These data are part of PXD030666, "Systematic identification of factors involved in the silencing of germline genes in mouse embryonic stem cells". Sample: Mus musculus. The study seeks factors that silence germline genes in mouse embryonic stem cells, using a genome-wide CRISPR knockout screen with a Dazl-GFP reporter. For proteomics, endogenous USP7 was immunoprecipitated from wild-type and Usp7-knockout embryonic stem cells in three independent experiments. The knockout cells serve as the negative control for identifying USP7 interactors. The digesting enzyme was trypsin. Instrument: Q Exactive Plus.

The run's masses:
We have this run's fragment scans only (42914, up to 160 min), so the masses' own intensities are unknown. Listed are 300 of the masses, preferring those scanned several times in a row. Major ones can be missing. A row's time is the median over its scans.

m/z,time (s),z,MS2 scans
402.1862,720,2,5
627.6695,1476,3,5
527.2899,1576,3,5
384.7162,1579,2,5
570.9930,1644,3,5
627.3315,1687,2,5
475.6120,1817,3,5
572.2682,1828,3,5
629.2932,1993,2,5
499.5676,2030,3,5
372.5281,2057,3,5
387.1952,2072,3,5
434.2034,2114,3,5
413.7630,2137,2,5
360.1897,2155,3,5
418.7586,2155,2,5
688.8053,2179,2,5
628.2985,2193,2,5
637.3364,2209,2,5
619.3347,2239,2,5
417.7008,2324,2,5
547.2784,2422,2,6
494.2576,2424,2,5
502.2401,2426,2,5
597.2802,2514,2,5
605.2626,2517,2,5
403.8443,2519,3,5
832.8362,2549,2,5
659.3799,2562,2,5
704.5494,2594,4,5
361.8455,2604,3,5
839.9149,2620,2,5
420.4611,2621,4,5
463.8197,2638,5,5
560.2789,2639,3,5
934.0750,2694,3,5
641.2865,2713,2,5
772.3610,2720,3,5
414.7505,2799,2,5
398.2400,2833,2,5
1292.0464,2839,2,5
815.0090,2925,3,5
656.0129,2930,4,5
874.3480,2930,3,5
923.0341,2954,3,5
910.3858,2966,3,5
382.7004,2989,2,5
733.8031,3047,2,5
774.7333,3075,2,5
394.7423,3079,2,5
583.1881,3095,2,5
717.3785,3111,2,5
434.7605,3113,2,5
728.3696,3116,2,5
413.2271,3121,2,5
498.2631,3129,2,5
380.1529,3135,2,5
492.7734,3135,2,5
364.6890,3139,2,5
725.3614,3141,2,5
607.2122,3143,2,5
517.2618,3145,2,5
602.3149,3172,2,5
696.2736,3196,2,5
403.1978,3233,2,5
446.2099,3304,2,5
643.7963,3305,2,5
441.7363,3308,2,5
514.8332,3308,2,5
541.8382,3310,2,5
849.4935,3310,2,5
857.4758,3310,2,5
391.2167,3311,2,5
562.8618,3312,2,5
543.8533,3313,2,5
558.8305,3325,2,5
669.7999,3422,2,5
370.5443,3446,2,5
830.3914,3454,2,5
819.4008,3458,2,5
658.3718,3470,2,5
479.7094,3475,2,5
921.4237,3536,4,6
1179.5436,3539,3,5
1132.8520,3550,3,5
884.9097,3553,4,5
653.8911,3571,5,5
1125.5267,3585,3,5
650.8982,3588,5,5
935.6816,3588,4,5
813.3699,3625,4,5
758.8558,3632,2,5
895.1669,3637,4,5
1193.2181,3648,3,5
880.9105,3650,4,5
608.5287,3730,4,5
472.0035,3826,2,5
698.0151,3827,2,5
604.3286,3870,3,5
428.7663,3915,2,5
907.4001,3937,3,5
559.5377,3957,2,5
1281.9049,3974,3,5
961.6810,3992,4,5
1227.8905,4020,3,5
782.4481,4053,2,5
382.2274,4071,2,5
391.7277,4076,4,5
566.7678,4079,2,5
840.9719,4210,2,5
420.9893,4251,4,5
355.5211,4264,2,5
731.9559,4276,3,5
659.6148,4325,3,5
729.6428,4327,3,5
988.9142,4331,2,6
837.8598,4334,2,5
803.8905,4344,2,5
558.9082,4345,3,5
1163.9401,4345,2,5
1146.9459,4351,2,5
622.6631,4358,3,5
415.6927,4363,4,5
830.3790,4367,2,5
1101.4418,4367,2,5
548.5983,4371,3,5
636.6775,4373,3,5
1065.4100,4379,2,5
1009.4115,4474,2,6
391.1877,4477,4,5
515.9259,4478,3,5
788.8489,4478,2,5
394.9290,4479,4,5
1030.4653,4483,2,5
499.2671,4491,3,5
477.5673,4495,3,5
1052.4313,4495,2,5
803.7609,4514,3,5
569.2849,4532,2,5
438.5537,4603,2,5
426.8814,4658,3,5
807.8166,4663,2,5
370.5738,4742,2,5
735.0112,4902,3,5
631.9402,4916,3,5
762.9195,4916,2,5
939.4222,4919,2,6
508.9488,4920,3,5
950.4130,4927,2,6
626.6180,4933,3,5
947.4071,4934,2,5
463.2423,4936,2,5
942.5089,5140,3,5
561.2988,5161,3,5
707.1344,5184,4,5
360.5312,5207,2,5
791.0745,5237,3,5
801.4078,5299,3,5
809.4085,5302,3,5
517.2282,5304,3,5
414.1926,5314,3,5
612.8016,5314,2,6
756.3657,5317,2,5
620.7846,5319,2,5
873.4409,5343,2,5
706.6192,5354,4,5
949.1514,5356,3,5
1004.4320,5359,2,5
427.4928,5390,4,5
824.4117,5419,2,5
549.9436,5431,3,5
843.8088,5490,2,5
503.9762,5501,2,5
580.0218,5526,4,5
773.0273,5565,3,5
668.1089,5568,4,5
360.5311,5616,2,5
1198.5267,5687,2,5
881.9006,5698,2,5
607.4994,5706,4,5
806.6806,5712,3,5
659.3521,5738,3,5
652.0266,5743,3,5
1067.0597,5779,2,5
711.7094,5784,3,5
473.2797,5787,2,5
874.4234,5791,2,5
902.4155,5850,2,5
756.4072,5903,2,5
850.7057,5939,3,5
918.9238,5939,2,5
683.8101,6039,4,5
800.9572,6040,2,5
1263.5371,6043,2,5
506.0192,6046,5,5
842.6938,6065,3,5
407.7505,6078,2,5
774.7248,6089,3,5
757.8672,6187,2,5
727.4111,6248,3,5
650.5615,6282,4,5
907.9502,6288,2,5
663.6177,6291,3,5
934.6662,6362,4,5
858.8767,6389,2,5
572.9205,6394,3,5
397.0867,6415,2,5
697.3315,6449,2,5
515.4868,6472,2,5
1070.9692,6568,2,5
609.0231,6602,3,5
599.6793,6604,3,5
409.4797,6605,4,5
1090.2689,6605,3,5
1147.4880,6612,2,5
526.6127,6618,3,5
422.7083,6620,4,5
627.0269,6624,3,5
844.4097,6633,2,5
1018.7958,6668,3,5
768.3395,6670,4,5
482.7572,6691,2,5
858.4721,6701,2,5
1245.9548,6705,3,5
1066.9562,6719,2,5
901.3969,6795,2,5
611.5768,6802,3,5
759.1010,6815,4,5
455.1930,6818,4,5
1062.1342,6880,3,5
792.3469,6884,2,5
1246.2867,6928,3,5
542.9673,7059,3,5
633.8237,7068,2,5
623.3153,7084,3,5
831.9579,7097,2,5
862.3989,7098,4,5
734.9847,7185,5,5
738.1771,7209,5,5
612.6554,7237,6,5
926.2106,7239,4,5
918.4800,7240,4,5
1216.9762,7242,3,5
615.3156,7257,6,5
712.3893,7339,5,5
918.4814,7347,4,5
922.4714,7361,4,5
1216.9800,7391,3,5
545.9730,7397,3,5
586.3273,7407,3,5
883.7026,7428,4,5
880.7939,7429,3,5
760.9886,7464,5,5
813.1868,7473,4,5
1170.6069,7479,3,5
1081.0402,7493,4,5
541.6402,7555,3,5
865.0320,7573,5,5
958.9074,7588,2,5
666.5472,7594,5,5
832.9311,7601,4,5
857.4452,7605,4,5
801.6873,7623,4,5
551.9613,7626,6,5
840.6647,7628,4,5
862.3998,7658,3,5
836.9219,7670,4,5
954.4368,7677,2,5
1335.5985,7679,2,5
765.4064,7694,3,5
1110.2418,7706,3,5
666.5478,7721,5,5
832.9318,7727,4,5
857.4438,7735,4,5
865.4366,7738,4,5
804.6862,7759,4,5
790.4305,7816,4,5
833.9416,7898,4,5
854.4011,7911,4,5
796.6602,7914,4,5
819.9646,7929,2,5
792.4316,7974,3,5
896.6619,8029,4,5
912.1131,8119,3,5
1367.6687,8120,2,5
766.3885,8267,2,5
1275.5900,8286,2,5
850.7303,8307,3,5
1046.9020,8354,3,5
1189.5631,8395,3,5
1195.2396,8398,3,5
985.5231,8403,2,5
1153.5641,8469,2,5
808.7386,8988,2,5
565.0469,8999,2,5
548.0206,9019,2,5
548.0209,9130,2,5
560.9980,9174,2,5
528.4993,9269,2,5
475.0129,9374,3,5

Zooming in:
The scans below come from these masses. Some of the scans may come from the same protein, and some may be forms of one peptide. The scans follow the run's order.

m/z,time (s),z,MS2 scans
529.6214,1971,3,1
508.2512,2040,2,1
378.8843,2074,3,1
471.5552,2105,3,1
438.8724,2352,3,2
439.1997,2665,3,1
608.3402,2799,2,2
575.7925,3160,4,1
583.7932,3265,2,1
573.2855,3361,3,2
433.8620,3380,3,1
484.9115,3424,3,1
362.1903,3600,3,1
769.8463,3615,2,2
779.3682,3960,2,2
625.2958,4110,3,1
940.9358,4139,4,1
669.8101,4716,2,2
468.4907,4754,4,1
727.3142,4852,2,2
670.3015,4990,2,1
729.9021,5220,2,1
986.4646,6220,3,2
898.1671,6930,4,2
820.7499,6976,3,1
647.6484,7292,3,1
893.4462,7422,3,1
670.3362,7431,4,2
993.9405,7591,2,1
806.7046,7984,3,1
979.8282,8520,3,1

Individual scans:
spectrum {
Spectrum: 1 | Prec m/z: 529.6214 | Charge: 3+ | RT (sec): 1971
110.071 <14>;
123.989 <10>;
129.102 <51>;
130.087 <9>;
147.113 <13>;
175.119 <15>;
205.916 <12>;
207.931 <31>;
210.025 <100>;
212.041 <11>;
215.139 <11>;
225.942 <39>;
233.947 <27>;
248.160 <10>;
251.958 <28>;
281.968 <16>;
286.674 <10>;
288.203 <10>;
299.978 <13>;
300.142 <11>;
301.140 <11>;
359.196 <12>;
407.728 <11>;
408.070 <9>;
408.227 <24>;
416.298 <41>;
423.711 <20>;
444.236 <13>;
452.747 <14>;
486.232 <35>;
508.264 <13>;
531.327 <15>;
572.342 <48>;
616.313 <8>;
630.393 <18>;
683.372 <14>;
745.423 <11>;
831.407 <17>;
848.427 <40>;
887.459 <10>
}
Matches:
  KSREDLSAQPVQTK (confidence 90%)
Protein: Tight junction protein 1 (Tjp1, P39447)
Peak labels: 129.102 y1-H2O, 572.342 y5, 683.372 y6-NH3, 508.264 b9²⁺, 444.236 b8²⁺, 147.113 y1, 359.196 y3-NH3, 300.142 b5-NH3²⁺, 887.459 b8, 248.160 y2, 286.674 y5²⁺, 130.087 y1-NH3, 616.313 b5

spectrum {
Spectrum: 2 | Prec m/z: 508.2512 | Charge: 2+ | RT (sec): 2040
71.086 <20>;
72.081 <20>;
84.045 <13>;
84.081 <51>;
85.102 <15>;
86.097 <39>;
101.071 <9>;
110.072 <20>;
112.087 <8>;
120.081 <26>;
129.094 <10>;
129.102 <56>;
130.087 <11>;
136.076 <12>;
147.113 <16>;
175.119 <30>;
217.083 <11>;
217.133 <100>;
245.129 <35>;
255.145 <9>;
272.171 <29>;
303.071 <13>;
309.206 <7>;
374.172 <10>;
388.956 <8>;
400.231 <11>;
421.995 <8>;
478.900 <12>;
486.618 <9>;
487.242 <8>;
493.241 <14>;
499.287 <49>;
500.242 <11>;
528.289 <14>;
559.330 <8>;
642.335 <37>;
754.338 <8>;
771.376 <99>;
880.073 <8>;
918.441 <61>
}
Matches:
  PFENQQPR (confidence 99%)
Protein: a variant or close relative of Tight junction protein 1 (Tjp1, P39447)
Peak labels: 217.133 a2, 771.376 y6, 918.441 y7, 642.335 y5, 245.129 b2, 175.119 y1, 272.171 y2, 120.081 immonium F, 528.289 y4, 84.045 immonium E-H2O, 400.231 y3, 374.172 b3, 101.071 immonium Q, 255.145 y2-NH3, 112.087 immonium R-NH3

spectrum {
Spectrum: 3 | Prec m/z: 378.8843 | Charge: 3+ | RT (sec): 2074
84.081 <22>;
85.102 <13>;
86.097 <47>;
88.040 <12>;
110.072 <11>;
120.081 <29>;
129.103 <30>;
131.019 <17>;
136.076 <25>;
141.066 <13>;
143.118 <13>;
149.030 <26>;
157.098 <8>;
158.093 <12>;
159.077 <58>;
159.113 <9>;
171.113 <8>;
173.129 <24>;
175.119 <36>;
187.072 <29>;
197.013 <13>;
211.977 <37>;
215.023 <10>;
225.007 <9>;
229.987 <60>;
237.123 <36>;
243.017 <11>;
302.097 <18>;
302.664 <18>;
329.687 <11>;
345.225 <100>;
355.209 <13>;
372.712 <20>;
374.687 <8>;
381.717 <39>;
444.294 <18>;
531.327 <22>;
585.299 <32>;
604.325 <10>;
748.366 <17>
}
Matches:
  FRKGDSVGLR (confidence 90%)
Protein: Tight junction protein 1 (Tjp1, P39447)
Peak labels: 345.225 y3, 86.097 immonium L/I, 175.119 y1, 120.081 immonium F, 531.327 y5, 84.081 immonium K-NH3, 444.294 y4, 302.664 b5²⁺, 158.093 y1-NH3, 88.040 immonium D, 604.325 b5

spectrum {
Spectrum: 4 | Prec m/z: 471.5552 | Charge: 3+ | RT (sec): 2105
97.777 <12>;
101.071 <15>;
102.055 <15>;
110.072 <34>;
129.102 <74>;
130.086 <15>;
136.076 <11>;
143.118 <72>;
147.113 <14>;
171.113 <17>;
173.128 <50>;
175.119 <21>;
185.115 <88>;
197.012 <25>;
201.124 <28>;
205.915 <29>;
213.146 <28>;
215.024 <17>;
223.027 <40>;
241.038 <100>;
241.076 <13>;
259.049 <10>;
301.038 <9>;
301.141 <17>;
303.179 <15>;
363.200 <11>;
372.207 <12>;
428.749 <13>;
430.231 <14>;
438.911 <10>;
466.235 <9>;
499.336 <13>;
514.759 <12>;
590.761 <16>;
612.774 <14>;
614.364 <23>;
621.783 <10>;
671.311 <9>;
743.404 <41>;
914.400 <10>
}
Matches:
  AVEAQSEMHPEGK (confidence 90%)
Protein: Unconventional myosin-Va (Myo5c, E9Q1F5)
Peak labels: 129.102 y1-H2O, 143.118 a2, 110.072 immonium H, 171.113 b2, 101.071 immonium Q, 130.086 y1-NH3, 102.055 immonium E, 612.774 y11-H2O²⁺, 147.113 y1, 430.231 y4, 621.783 y11²⁺, 914.400 y8, 671.311 y12²⁺

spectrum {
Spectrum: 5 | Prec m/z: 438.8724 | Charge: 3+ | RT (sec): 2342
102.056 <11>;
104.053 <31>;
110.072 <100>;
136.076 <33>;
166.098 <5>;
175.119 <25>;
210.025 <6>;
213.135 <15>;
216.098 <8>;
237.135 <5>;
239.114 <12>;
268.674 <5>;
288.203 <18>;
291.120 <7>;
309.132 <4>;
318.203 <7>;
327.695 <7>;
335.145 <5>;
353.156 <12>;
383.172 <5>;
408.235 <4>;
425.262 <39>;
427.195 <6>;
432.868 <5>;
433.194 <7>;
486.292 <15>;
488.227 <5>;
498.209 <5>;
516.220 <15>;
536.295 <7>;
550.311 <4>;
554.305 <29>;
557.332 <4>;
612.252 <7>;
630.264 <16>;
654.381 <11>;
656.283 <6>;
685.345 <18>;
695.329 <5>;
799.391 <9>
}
Matches:
  HTNYNMEHIR (confidence 99%)
Protein: Alpha-actinin-1 (Actn1, Q7TPR4)
Peak labels: 110.072 immonium H, 425.262 y3, 136.076 immonium Y, 104.053 immonium M, 554.305 y4, 175.119 y1, 685.345 y5, 288.203 y2, 630.264 b5, 213.135 y3²⁺, 516.220 b4, 353.156 b3, 239.114 b2, 102.056 immonium E, 799.391 y6, 216.098 internal-TN, 433.194 prec-NH3³⁺, 612.252 b5-H2O, 536.295 y4-H2O, 335.145 b3-H2O, 498.209 b4-H2O, 432.868 prec-H2O³⁺, 488.227 a4, 408.235 y3-NH3

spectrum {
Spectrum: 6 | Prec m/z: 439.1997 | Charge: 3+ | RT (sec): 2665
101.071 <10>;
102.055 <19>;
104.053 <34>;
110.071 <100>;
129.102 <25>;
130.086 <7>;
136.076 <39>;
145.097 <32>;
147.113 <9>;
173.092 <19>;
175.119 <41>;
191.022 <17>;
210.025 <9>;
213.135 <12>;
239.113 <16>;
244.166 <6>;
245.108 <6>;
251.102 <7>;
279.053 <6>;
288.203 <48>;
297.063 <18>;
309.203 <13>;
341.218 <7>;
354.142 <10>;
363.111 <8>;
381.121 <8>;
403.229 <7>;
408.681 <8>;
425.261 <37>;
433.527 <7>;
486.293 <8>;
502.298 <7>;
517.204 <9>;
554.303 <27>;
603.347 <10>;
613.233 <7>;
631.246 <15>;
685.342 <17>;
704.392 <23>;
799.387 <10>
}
Against scan 5, the neutral mass is about 0.98 Da heavier. Recurring here: that scan's b2, y1, y2, y3, y3²⁺, y4, y5 and y6. Shifted by that mass: scan 5's b3 to 354.142, b4 to 517.204, b5 to 631.246.
Matches:
  HTN(+0.98)YNMEHIR (confidence 98%)
Protein: Alpha-actinin-1 (Actn1, Q7TPR4)
Peak labels: 110.071 immonium H, 288.203 y2, 175.119 y1, 136.076 immonium Y, 425.261 y3, 104.053 immonium M, 554.303 y4, 102.055 immonium E, 685.342 y5, 239.113 b2, 631.246 b5, 213.135 y3²⁺, 354.142 b3, 799.387 y6, 517.204 b4, 613.233 b5-H2O, 433.527 prec-NH3³⁺

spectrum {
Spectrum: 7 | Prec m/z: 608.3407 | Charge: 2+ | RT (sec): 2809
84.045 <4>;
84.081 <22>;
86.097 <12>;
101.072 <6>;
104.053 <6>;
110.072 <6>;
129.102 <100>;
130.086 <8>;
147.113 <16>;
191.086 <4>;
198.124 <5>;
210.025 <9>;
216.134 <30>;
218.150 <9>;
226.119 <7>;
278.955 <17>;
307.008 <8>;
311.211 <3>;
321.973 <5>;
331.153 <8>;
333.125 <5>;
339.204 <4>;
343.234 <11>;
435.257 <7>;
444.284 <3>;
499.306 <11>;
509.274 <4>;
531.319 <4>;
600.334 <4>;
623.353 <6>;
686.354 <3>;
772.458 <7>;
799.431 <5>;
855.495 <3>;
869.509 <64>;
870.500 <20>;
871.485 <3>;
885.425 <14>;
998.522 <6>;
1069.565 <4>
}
Matches:
  MSKPGAISTPVK (confidence 99%)
Protein: Tight junction protein 1 (Tjp1, P39447)
Peak labels: 129.102 y1-H2O, 869.509 y9, 84.081 immonium K-NH3, 147.113 y1, 86.097 immonium L/I, 499.306 y10²⁺, 343.234 y3, 130.086 y1-NH3, 772.458 y8, 435.257 y9²⁺, 226.119 internal-PGA, 104.053 immonium M, 1069.565 b11, 339.204 internal-PGAI, 531.319 y5, 191.086 a2, 444.284 y4

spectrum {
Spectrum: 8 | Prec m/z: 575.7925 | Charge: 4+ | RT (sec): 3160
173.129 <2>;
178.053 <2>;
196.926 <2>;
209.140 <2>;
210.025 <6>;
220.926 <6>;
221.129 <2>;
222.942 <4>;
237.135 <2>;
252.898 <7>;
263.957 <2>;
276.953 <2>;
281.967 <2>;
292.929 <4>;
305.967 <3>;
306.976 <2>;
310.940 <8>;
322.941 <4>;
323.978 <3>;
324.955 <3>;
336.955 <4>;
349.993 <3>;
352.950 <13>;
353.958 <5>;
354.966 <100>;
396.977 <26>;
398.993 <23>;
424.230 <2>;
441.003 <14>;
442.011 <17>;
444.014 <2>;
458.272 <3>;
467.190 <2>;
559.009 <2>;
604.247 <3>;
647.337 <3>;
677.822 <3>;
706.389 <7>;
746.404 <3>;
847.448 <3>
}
Matches:
  HVDDHPPKAVEEVTVEKNEK (confidence 90%)
Protein: Tight junction protein 1 (Tjp1, P39447)
Peak labels: 677.822 b12²⁺, 847.448 y7, 604.247 b5, 746.404 y6, 647.337 y5, 209.140 a2, 237.135 b2, 467.190 b4, 424.230 y7²⁺

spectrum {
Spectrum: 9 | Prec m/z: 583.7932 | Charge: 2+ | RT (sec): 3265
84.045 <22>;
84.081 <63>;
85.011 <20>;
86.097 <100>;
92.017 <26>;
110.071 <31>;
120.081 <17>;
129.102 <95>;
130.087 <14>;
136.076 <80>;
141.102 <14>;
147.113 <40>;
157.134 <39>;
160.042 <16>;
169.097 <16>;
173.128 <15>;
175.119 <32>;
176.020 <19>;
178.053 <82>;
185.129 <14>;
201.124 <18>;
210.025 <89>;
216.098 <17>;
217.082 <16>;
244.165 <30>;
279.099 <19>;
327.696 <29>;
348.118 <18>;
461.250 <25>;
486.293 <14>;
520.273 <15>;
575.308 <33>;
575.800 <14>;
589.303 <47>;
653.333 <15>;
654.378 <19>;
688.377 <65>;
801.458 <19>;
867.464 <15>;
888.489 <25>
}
Matches:
  YDSLVQSQAR (confidence 99%)
Protein: CDK5 regulatory subunit-associated protein 2 (Cdk5rap2, Q8K389)
Peak labels: 86.097 immonium L/I, 136.076 immonium Y, 688.377 y6, 589.303 y5, 175.119 y1, 888.489 y8, 461.250 y4, 84.045 immonium Q-NH3, 279.099 b2, 801.458 y7, 348.118 b3-H2O

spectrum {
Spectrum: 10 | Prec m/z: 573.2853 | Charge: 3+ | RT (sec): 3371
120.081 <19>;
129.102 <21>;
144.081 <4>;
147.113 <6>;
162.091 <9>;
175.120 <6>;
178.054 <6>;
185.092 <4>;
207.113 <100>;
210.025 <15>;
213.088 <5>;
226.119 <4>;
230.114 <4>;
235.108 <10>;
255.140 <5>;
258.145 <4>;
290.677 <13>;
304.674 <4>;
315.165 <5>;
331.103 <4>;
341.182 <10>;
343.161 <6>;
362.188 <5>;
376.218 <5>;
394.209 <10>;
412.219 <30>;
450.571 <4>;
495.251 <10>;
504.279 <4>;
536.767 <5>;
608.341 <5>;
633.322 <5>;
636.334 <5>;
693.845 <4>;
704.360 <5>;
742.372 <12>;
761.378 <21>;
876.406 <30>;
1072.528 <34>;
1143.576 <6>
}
Matches:
  SFPDKAPVN(+0.98)GAEQTQK (confidence 99%)
Protein: Tight junction protein 1 (Tjp1, P39447)
Peak labels: 207.113 a2, 1072.528 y10, 876.406 y8, 412.219 internal-PDKA, 761.378 y7, 129.102 y1-H2O, 120.081 immonium F, 742.372 y14²⁺, 341.182 internal-PDK, 235.108 b2, 495.251 y14³⁺, 343.161 internal-VN(+0.98)GA, 1143.576 y11, 147.113 y1, 376.218 y3, 608.341 internal-PDKAPV, 704.360 y6, 213.088 internal-PD, 315.165 internal-DKA, 636.334 y12²⁺, 633.322 y5, 536.767 y10²⁺, 504.279 y4, 693.845 y13²⁺, 258.145 y2-NH3, 185.092 internal-PD-CO, 230.114 internal-QT

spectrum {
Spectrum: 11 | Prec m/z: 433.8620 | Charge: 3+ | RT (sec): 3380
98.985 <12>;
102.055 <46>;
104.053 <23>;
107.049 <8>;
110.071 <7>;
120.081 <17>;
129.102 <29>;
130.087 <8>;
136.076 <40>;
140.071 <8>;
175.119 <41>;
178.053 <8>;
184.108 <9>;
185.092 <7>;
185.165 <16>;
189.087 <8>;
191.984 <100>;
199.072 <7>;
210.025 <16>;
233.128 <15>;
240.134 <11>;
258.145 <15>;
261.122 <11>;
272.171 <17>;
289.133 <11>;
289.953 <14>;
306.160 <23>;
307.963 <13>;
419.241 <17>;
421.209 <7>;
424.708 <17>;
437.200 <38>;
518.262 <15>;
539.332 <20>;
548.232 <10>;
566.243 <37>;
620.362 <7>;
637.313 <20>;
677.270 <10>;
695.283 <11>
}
Matches:
  KEPYSEEMMR (confidence 99%)
Protein: Tight junction protein 1 (Tjp1, P39447)
Peak labels: 102.055 immonium E, 175.119 y1, 136.076 immonium Y, 437.200 y3, 566.243 y4, 306.160 y2, 104.053 immonium M, 518.262 b4, 258.145 b2, 289.133 y2-NH3, 240.134 b2-H2O, 695.283 y5, 548.232 y4-H2O, 677.270 y5-H2O

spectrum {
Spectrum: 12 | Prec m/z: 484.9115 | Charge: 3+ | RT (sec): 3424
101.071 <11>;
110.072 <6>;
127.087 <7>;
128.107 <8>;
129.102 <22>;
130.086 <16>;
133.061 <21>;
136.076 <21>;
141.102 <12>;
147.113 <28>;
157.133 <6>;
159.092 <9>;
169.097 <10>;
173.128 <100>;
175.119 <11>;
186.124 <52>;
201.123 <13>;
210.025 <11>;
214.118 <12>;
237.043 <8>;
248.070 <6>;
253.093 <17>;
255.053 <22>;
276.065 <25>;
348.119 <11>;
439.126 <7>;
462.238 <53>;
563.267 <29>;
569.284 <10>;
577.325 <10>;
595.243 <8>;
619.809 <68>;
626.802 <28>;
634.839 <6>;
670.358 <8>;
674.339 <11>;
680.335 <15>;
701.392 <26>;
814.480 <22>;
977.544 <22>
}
Matches:
  TVDC(+57.02)YIARPTEK (confidence 99%)
Protein: Gap junction beta-3 protein (Gjb3, P28231) (or a close relative)
Peak labels: 173.128 a2, 626.802 y10²⁺, 147.113 y1, 701.392 y6, 977.544 y8, 129.102 y1-H2O, 814.480 y7, 136.076 immonium Y, 130.086 y1-NH3, 201.123 b2, 569.284 y9²⁺, 439.126 internal-DC(+57.02)Y

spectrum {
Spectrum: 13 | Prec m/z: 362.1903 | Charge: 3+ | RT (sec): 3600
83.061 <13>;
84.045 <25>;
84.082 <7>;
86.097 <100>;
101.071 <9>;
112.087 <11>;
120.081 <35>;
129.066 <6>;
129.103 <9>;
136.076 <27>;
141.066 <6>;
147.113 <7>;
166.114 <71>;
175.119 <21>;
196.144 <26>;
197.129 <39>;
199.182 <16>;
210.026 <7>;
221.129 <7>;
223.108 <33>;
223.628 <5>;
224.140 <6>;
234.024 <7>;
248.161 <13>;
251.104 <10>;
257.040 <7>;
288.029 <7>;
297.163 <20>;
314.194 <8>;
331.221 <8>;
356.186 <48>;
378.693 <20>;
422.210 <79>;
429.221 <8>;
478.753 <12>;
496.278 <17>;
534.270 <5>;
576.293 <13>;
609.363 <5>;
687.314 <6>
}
Matches:
  QLSYFDRR (confidence 99%)
Protein: Tight junction protein 1 (Tjp1, P39447)
Peak labels: 86.097 immonium L/I, 422.210 y6²⁺, 166.114 y2²⁺, 356.186 prec-H2O³⁺, 120.081 immonium F, 223.108 internal-SY-CO, 136.076 immonium Y, 84.045 immonium Q-NH3, 175.119 y1, 378.693 y5²⁺, 297.163 y4²⁺, 576.293 y4-NH3, 478.753 y7²⁺, 112.087 immonium R-NH3, 251.104 internal-SY, 101.071 a1, 331.221 y2, 429.221 y3-NH3, 314.194 y2-NH3, 224.140 b2-H2O, 223.628 y3²⁺

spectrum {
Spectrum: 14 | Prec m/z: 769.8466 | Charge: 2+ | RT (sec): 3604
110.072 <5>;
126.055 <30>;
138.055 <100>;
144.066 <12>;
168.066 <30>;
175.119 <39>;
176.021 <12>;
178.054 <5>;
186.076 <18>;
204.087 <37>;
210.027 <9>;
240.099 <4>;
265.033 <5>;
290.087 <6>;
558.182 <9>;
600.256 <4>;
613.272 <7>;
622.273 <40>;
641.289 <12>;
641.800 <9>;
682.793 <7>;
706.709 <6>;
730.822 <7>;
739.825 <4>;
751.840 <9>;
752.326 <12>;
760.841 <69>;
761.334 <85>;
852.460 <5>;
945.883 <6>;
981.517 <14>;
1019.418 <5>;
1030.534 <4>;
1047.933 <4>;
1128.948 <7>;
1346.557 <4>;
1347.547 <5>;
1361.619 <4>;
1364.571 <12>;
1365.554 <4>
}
Matches: unassigned

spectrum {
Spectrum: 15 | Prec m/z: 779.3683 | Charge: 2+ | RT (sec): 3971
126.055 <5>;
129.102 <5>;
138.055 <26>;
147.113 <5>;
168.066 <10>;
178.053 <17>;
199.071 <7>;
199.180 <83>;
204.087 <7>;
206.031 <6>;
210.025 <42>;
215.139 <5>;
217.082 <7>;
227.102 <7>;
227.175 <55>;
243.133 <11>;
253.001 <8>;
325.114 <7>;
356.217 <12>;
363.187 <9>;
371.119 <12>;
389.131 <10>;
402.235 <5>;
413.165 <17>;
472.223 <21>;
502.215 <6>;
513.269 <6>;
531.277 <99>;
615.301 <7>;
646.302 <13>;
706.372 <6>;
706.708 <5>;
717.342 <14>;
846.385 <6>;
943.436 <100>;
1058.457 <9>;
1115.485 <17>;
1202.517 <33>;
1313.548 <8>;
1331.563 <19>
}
Matches:
  LLESGDPEADPASEK (confidence 99%)
Protein: Gap junction beta-3 protein (Gjb3, P28231)
Peak labels: 943.436 y9, 531.277 y5, 199.180 a2, 227.175 b2, 1202.517 y12, 472.223 y9²⁺, 1331.563 y13, 413.165 internal-DPEA, 1115.485 y11, 717.342 y7, 646.302 y6, 356.217 b3, 243.133 internal-LE, 389.131 internal-ESGD, 1058.457 y10, 363.187 y3, 1313.548 y13-H2O, 615.301 b6, 199.071 internal-ES-H2O, 227.102 internal-PE, 217.082 internal-ES, 846.385 y8, 513.269 y5-H2O, 147.113 y1, 215.139 internal-LE-CO, 129.102 y1-H2O

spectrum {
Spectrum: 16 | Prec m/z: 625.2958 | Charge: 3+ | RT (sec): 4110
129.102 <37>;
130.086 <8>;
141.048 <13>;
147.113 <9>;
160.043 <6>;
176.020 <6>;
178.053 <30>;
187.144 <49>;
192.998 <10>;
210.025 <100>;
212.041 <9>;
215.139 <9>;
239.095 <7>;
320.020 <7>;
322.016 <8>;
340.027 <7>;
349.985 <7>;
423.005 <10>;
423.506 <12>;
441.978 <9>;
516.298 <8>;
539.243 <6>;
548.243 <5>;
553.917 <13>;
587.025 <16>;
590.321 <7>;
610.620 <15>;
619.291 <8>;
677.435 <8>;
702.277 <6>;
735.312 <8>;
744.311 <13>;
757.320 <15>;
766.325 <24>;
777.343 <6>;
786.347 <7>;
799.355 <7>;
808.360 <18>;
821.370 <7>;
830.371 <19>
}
Matches:
  TLKGETTTEAVDAATAEK with a calcium ion in place of two protons (+37.947 Da) (unlocalised) (confidence 40%)
Protein: Immunoglobulin G-binding protein G (spg, P06654, Streptococcus sp.), a common contaminant, if the peptide is right
Peak labels: 187.144 a2, 129.102 y1-H2O, 766.325 y15²⁺, 830.371 y16²⁺, 757.320 y15-H2O²⁺, 553.917 y16³⁺, 215.139 b2, 147.113 y1, 130.086 y1-NH3, 619.291 prec-H2O³⁺, 590.321 y6, 821.370 y16-H2O²⁺

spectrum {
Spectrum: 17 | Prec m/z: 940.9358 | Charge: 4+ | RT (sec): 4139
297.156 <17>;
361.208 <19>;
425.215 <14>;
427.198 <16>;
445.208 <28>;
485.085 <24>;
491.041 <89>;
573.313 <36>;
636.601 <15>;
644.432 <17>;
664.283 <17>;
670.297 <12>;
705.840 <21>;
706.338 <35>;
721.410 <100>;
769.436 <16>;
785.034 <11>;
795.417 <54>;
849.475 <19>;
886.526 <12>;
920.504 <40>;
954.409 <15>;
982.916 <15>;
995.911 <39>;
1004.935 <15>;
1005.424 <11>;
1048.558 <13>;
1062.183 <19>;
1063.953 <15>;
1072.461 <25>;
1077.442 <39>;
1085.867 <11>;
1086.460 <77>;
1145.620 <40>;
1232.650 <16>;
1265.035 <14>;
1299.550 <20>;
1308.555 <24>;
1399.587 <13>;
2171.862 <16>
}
Matches:
  SSEPVREDSSGMHHENQTYPPYSPQAQPQAIHR (confidence 90%)
Protein: Tight junction protein 1 (Tjp1, P39447)
Peak labels: 721.410 y6, 1086.460 b19²⁺, 795.417 y14²⁺, 1145.620 y10, 920.504 y8, 1077.442 b19-H2O²⁺, 995.911 b18-H2O²⁺, 573.313 y10²⁺, 445.208 internal-PPYS, 1308.555 b23²⁺, 1299.550 b23-H2O²⁺, 849.475 y7, 361.208 y6²⁺, 297.156 internal-PQA, 2171.862 b19, 1232.650 y11, 954.409 b17²⁺, 636.601 b17³⁺, 1004.935 b18²⁺, 425.215 internal-PQAQ, 1265.035 b22²⁺, 1048.558 y9, 1399.587 b13, 670.297 b18³⁺

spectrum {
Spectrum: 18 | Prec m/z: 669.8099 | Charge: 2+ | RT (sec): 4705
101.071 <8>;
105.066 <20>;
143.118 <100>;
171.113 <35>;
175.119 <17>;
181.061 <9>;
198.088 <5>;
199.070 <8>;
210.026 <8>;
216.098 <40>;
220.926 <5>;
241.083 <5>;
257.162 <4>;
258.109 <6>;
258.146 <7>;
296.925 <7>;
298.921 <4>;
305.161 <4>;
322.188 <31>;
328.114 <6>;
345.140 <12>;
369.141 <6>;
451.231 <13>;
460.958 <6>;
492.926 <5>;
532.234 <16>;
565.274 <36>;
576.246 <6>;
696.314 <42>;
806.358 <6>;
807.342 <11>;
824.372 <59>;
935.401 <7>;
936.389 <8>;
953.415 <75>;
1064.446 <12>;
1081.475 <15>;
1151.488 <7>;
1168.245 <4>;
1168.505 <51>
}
Matches:
  GISQEQMNEFR (confidence 99%)
Protein: Alpha-actinin-1 (Actn1, Q7TPR4)
Peak labels: 143.118 a2, 953.415 y7, 824.372 y6, 1168.505 y9, 696.314 y5, 216.098 internal-SQ, 565.274 y4, 171.113 b2, 322.188 y2, 175.119 y1, 532.234 y8-H2O²⁺, 1081.475 y8, 451.231 y3, 1064.446 y8-NH3, 345.140 internal-SQE, 807.342 y6-NH3, 936.389 y7-NH3, 101.071 immonium Q, 1151.488 y9-NH3, 935.401 y7-H2O, 258.146 b3, 806.358 y6-H2O, 258.109 internal-QE, 576.246 y9-NH3²⁺, 198.088 internal-SQ-H2O, 305.161 y2-NH3

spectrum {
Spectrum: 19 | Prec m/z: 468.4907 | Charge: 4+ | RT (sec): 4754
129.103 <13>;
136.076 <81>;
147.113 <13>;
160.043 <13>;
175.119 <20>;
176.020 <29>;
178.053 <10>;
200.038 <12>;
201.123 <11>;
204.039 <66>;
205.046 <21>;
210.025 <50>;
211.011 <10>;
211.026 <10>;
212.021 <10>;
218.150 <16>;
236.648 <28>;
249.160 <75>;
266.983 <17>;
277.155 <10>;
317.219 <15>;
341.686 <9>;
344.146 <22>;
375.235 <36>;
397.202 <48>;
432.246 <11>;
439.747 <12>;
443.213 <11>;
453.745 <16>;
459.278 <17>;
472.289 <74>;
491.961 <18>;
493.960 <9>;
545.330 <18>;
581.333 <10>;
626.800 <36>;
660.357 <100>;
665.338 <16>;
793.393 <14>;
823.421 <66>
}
Matches:
  IEREHQISSGDFPSLR (confidence 90%)
Protein: EH domain-containing protein 1 (Ehd1, Q9WVK4)
Peak labels: 472.289 y4, 397.202 b6²⁺, 375.235 y3, 626.800 b11²⁺, 236.648 y4²⁺, 175.119 y1, 665.338 b5, 453.745 b7²⁺, 793.393 b6
Looks chimeric with: LYDIDVAK/2 at m/z 468.76, with 147.113 y1, 218.150 y2, 277.155 b2, 317.219 y3, 432.246 y4, 545.330 y5, 660.357 y6, 823.421 y7

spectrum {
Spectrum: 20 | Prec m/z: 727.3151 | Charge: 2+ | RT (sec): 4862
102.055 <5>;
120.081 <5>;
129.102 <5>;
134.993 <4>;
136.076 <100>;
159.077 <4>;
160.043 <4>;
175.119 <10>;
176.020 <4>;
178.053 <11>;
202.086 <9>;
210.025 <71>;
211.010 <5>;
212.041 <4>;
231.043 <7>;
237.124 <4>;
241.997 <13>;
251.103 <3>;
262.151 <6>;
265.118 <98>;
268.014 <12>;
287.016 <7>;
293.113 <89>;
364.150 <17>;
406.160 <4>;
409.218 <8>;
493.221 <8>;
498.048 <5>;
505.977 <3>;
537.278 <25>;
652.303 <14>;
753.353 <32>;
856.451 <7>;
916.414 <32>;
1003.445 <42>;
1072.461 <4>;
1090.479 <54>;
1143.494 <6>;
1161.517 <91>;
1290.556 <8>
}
Matches:
  YEASSYTDQFSR (confidence 99%)
Protein: a variant or close relative of Tight junction protein 1 (Tjp1, P39447)
Peak labels: 136.076 immonium Y, 265.118 a2, 1161.517 y10, 293.113 b2, 1090.479 y9, 1003.445 y8, 916.414 y7, 753.353 y6, 537.278 y4, 364.150 b3, 652.303 y5, 175.119 y1, 409.218 y3, 1290.556 y11, 493.221 y8-H2O²⁺, 262.151 y2, 1143.494 y10-H2O, 120.081 immonium F, 102.055 immonium E, 159.077 internal-AS, 1072.461 y9-H2O, 251.103 internal-SY

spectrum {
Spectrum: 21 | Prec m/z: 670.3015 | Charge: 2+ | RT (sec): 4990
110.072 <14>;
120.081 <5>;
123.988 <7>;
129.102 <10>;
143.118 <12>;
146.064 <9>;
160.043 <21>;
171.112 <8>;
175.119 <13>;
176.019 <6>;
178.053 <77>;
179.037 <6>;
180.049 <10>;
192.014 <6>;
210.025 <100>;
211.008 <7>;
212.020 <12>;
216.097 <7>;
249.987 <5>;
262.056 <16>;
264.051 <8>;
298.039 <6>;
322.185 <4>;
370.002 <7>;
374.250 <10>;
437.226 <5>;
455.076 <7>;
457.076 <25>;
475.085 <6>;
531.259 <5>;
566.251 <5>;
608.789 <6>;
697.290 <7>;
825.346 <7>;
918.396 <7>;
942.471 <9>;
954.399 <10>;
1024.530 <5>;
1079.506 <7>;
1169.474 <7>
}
Against scan 18, this peptide measures about 0.98 Da heavier. Recurring here: scan 18's b2, y1 and y2. Shifted by that mass: scan 18's y4 to 566.251, y5 to 697.290, y6 to 825.346, y7 to 954.399, y9 to 1169.474.
Matches:
  GISQEQMN(+0.98)EFR (confidence 95%)
Protein: Alpha-actinin-1 (Actn1, Q7TPR4)
Peak labels: 175.119 y1, 143.118 a2, 954.399 y7, 171.112 b2, 697.290 y5, 1169.474 y9, 825.346 y6, 566.251 y4, 120.081 immonium F, 322.185 y2

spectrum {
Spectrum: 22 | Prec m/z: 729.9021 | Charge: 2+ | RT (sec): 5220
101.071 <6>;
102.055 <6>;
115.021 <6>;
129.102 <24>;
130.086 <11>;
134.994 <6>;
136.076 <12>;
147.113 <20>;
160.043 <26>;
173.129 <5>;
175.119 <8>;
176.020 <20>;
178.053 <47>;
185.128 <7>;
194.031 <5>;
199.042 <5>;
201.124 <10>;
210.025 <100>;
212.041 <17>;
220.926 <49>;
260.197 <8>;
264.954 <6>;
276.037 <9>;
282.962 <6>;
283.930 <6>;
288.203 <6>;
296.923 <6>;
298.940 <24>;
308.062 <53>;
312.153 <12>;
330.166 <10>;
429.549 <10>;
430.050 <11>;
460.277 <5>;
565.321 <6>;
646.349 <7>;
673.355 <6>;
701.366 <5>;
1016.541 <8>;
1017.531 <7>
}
Matches:
  LSELNQKWEALK (confidence 99%)
Protein: Spectrin alpha chain, non-erythrocytic 1 (Sptan1, P16546)
Peak labels: 129.102 y1-H2O, 147.113 y1, 312.153 b3-H2O, 130.086 y1-NH3, 330.166 b3, 201.124 b2, 1016.541 y8, 260.197 y2, 646.349 y5, 102.055 immonium E, 673.355 y11²⁺, 101.071 immonium Q, 565.321 y9²⁺, 460.277 y4, 173.129 a2

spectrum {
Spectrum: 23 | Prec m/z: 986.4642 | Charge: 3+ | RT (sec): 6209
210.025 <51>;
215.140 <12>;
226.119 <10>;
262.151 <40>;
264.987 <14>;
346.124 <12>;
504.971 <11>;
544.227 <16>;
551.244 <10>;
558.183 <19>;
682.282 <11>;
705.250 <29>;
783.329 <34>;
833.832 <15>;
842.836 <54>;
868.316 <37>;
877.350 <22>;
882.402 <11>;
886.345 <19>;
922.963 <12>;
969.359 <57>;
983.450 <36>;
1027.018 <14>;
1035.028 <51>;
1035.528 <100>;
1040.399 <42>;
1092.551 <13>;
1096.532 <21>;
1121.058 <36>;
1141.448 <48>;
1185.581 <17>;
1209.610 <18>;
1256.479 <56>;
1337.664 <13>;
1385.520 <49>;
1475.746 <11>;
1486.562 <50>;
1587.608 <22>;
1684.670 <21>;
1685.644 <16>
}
Matches:
  LTEDEEGN(+0.98)PQLQQHQLITVTMSSDSR (confidence 45%)
  LTEDEEGNPQLQ(+0.98)QHQLITVTMSSDSR (confidence 25%)
  LTEDEEGNPQLQQ(+0.98)HQLITVTMSSDSR (confidence 20%)
Protein: Pyruvate dehydrogenase protein X component, mitochondrial (Pdhx, Q8BKZ9)
Peak labels under the best match: 1035.528 y18²⁺ 13C, 969.359 b9-NH3, 1035.028 y18²⁺, 262.151 y2, 983.450 y9, 1121.058 y20²⁺, 783.329 y7, 1096.532 y10, 1209.610 y11, 1185.581 y21²⁺, 1092.551 y19²⁺, 1337.664 y12, 346.124 internal-TED, 215.140 b2, 882.402 y8, 682.282 y6, 551.244 y5

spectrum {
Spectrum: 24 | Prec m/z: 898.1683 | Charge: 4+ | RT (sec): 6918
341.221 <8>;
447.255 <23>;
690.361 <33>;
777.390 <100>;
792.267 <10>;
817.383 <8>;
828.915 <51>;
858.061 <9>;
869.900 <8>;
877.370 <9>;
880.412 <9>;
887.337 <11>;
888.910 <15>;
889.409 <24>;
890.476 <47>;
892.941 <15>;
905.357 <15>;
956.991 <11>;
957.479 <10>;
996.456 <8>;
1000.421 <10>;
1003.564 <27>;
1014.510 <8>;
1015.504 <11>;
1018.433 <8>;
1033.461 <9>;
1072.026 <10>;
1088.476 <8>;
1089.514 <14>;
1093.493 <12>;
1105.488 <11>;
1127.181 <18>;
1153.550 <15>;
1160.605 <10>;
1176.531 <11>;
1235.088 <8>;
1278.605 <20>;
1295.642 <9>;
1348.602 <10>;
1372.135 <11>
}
Matches:
  IPTYEDQWSYYDDKQPYQPRPFENQQPR picked at isotope +1 (confidence 90%)
Protein: a variant or close relative of Tight junction protein 1 (Tjp1, P39447)
Peak labels: 828.915 y13²⁺, 1278.605 y20²⁺, 892.941 y14²⁺, 1153.550 y18²⁺, 956.991 y15²⁺, 1015.504 y8, 1072.026 y17²⁺, 1033.461 b8, 1235.088 y19²⁺, 1088.476 b17-NH3²⁺, 1014.510 y16²⁺

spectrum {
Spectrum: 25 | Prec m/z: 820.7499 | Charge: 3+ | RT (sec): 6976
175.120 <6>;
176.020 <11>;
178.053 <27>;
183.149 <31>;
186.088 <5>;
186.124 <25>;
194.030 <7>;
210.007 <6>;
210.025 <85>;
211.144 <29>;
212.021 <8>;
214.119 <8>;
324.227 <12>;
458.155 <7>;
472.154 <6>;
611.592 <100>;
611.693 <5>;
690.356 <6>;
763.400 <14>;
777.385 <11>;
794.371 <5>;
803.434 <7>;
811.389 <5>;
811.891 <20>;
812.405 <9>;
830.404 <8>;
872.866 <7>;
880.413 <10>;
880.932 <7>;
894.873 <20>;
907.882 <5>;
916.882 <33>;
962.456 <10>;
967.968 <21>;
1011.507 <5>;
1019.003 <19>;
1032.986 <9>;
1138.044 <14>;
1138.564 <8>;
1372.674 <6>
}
Matches:
  NVPILYTASQ(+0.98)AC(+57.02)LQHPDVAAYK (confidence 75%)
  NVPILYTASQAC(+57.02)LQ(+0.98)HPDVAAYK (confidence 10%)
Protein: Catenin alpha-1 (Ctnna1, P26231)
Peak labels under the best match: 186.124 a2, 1019.003 y18²⁺, 763.400 y7, 962.456 y17²⁺, 830.404 y15²⁺, 214.119 b2, 880.932 y16²⁺, 1372.674 y12, 1011.507 y9-NH3

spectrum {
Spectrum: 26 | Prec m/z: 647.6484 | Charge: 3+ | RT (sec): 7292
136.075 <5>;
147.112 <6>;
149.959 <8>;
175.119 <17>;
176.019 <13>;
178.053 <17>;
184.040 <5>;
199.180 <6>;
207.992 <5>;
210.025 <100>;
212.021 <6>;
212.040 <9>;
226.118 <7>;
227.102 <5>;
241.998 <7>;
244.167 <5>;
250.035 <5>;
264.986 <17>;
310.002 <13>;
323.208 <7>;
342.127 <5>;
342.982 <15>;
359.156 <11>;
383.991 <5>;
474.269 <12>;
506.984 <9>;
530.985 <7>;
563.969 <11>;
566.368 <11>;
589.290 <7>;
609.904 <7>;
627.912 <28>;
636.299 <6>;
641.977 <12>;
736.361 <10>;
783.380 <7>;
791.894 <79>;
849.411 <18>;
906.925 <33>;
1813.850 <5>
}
Matches: unknown

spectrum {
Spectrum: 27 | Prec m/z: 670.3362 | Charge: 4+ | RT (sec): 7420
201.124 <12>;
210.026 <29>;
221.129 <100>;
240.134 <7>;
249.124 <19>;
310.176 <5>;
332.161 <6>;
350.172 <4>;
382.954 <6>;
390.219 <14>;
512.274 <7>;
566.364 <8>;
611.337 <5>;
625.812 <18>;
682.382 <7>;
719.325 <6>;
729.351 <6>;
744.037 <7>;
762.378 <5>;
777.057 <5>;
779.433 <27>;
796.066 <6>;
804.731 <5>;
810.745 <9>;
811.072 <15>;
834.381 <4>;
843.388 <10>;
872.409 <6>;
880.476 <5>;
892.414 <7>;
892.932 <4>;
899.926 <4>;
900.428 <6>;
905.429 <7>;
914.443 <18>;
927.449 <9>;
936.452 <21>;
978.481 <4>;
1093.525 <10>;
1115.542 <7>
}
Matches:
  TFTVTEKPEVIDASELTPAVTTYK + a potassium ion in place of a proton (+37.956 Da) (site open) (confidence 40%)
Protein: Immunoglobulin G-binding protein G (spg, P06654, Streptococcus sp.), a common contaminant, if the peptide is right
Peak labels: 221.129 a2, 779.433 y7, 936.452 y17²⁺, 249.124 b2, 811.072 y22³⁺ 13C, 390.219 y7²⁺, 201.124 internal-TV, 843.388 b15²⁺, 927.449 y17-H2O²⁺, 810.745 y22³⁺, 682.382 y6, 744.037 y20³⁺, 1115.542 y20²⁺, 512.274 y4, 332.161 b3-H2O, 900.428 b16²⁺ 13C, 777.057 y21³⁺, 880.476 y8, 611.337 y5, 310.176 y2, 899.926 b16²⁺, 834.381 b15-H2O²⁺, 350.172 b3

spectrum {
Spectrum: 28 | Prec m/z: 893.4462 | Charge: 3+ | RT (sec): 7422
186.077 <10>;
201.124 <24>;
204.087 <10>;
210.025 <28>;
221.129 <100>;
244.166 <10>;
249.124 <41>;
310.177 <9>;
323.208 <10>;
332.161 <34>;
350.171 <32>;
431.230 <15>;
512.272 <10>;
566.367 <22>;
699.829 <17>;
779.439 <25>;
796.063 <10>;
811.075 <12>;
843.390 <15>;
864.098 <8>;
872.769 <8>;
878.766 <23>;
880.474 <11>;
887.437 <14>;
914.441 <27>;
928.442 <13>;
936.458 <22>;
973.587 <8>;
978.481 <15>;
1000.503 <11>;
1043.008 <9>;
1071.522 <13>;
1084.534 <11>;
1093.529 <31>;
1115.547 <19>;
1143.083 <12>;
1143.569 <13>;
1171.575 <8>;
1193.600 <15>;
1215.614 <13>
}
Matches:
  TFTVTEKPEVIDASELTPAVTTYK + a potassium ion in place of a proton (+37.956 Da) (site open) (confidence 40%)
Protein: Immunoglobulin G-binding protein G (spg, P06654, Streptococcus sp.), a common contaminant, if the peptide is right
Peak labels: 221.129 a2, 249.124 b2, 332.161 b3-H2O, 350.171 b3, 779.439 y7, 201.124 internal-TV, 936.458 y17²⁺, 1115.547 y20²⁺, 699.829 b12²⁺, 843.390 b15²⁺, 431.230 b4-H2O, 887.437 prec-H2O³⁺, 1215.614 y22²⁺, 880.474 y8, 1000.503 y18²⁺, 512.272 y4, 310.177 y2

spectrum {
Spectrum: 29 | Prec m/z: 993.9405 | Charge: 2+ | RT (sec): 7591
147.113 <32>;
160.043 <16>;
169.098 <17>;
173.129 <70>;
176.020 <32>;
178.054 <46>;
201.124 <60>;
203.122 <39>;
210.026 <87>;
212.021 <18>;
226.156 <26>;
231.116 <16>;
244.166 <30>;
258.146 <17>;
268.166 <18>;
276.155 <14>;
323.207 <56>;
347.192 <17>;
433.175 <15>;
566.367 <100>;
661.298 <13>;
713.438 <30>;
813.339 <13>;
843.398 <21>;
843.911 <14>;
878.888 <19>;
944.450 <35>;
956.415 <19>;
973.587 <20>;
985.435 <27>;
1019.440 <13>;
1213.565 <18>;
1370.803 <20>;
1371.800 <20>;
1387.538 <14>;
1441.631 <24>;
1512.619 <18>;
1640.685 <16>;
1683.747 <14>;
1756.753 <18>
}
Matches:
  MVSDINNAWGC(+57.02)LEQAEK with a sodium ion in place of a proton (+21.982 Da); the site is not settled (confidence 90%)
Protein: Alpha-actinin-1 (Actn1, Q7TPR4)
Peak labels: 203.122 a2, 147.113 y1, 985.435 prec-NH3²⁺, 1441.631 y12, 956.415 y8, 878.888 y15²⁺, 1512.619 b13, 1756.753 y15, 258.146 y2-H2O, 347.192 y3, 1640.685 b14, 231.116 b2, 433.175 b4, 276.155 y2

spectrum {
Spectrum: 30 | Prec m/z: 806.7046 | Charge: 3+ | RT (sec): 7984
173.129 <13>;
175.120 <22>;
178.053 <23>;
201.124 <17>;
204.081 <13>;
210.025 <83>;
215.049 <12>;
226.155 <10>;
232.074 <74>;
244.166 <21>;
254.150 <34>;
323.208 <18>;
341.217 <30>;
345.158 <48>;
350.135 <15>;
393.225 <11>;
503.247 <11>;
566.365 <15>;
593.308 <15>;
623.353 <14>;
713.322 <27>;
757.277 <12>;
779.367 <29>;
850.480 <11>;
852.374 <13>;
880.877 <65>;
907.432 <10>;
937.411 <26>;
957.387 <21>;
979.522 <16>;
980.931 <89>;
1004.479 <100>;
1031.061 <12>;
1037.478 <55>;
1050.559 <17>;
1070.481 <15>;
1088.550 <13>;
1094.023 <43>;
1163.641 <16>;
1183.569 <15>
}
Matches:
  AC(+57.02)LISLGYDIGNDPQGEAEFAR with a sodium ion in place of a proton (+21.982 Da); the site is not settled (confidence 90%)
Protein: Alpha-actinin-1 (Actn1, Q7TPR4)
Peak labels: 1004.479 y9, 980.931 y18²⁺, 232.074 b2, 880.877 y16²⁺, 1037.478 y19²⁺, 345.158 b3, 1094.023 y20²⁺, 779.367 y7, 713.322 y13²⁺, 937.411 y17²⁺, 175.120 y1, 201.124 internal-IS, 593.308 y5, 173.129 internal-IS-CO, 1088.550 b10-H2O, 204.081 a2, 852.374 y15²⁺, 393.225 y3, 907.432 y8

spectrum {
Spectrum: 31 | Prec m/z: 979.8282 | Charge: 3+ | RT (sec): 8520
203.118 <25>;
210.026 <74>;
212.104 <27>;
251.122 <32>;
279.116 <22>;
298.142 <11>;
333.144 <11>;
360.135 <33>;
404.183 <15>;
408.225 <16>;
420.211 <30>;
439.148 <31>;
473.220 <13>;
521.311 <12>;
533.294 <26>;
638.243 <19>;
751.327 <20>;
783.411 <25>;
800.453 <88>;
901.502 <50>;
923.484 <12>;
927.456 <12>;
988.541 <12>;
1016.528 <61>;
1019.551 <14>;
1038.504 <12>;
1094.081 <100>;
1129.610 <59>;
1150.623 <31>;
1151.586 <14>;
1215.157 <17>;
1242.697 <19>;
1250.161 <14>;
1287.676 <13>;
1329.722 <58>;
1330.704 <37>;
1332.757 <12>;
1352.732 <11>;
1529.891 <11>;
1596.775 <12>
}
Matches:
  FMC(+57.02)AQLPNPVLDSISIIDTPGILSGEK with a sodium ion in place of a proton (+21.982 Da); the site is not settled (confidence 90%)
Protein: EH domain-containing protein 1 (Ehd1, Q9WVK4)
Peak labels: 1094.081 y21²⁺, 800.453 y8, 1016.528 y10, 1129.610 y11, 1329.722 y13, 901.502 y9, 360.135 internal-C(+57.02)AQ, 251.122 a2, 1150.623 y22²⁺, 439.148 b3, 420.211 y4, 212.104 internal-PN, 533.294 y5, 279.116 b2, 751.327 b6, 638.243 b5, 1242.697 y12, 408.225 internal-PNPV, 1250.161 y24²⁺, 473.220 internal-C(+57.02)AQL, 988.541 y19²⁺, 521.311 internal-PNPVL

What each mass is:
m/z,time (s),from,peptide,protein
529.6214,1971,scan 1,KSREDLSAQPVQTK,Tjp1
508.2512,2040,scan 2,PFENQQPR,a variant or close relative of Tjp1
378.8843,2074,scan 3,FRKGDSVGLR,Tjp1
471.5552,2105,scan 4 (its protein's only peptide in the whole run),AVEAQSEMHPEGK,Myo5c (rests on one peptide)
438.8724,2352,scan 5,HTNYNMEHIR,Actn1
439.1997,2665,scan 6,HTN(+0.98)YNMEHIR,Actn1
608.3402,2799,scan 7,MSKPGAISTPVK,Tjp1
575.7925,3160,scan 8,HVDDHPPKAVEEVTVEKNEK,Tjp1
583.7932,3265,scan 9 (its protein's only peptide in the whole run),YDSLVQSQAR,Cdk5rap2 (rests on one peptide)
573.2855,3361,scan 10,SFPDKAPVN(+0.98)GAEQTQK,Tjp1
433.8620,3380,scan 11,KEPYSEEMMR,Tjp1
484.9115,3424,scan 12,TVDC(+57.02)YIARPTEK,Gjb3 (or a close relative)
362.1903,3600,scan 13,QLSYFDRR,Tjp1
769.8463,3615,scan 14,not assigned,-
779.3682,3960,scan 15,LLESGDPEADPASEK,Gjb3
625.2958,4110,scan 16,TLKGETTTEAVDAATAEK + a calcium ion in place of two protons (+37.947 Da) (site open) (only a guess),"spg of Streptococcus sp., a contaminant, if the peptide is right"
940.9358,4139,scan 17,SSEPVREDSSGMHHENQTYPPYSPQAQPQAIHR,Tjp1
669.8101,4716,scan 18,GISQEQMNEFR,Actn1
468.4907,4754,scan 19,IEREHQISSGDFPSLR,Ehd1
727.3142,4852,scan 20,YEASSYTDQFSR,a variant or close relative of Tjp1
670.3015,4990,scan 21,GISQEQMN(+0.98)EFR,Actn1
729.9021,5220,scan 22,LSELNQKWEALK,Sptan1
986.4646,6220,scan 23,LTEDEEGN(+0.98)PQLQQHQLITVTMSSDSR (site uncertain),Pdhx
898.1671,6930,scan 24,IPTYEDQWSYYDDKQPYQPRPFENQQPR picked at isotope +1,a variant or close relative of Tjp1
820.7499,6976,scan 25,NVPILYTASQ(+0.98)AC(+57.02)LQHPDVAAYK (site uncertain),Ctnna1
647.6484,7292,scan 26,not assigned,-
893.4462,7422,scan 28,TFTVTEKPEVIDASELTPAVTTYK with a potassium ion in place of a proton (+37.956 Da) (unlocalised) (only a guess),"spg of Streptococcus sp., a contaminant, if the peptide is right"
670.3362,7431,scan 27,"TFTVTEKPEVIDASELTPAVTTYK, carrying a potassium ion in place of a proton (+37.956 Da) at an undetermined site (only a guess)","spg of Streptococcus sp., a contaminant, if the peptide is right"
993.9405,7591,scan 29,"MVSDINNAWGC(+57.02)LEQAEK and a sodium ion in place of a proton (+21.982 Da), position not fixed by the fragments",Actn1
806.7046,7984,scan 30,AC(+57.02)LISLGYDIGNDPQGEAEFAR with a sodium ion in place of a proton (+21.982 Da); the site is not settled,Actn1
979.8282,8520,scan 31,"FMC(+57.02)AQLPNPVLDSISIIDTPGILSGEK and a sodium ion in place of a proton (+21.982 Da), position not fixed by the fragments",Ehd1

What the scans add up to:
- Scans 1, 2, 3, 7, 8, 10, 11, 13, 17, 20 and 24: 11 peptides of Tight junction protein 1 (Tjp1, P39447) or of its close relatives.
- Scans 5, 6, 18, 21, 29 and 30: 4 peptides of Alpha-actinin-1 (Actn1, Q7TPR4). These scans cover residues 360-376, 705-714, 742-752 and 773-794 of its 892 residues.
- Scans 12 and 15: 2 peptides of Gap junction beta-3 protein (Gjb3, P28231). These scans cover residues 173-184 and 245-259 of its 270 residues. 1 of the peptides could also come from a close relative.
- Scans 19 and 31: 2 peptides of EH domain-containing protein 1 (Ehd1, Q9WVK4). These scans cover residues 136-162 and 342-357 of its 534 residues.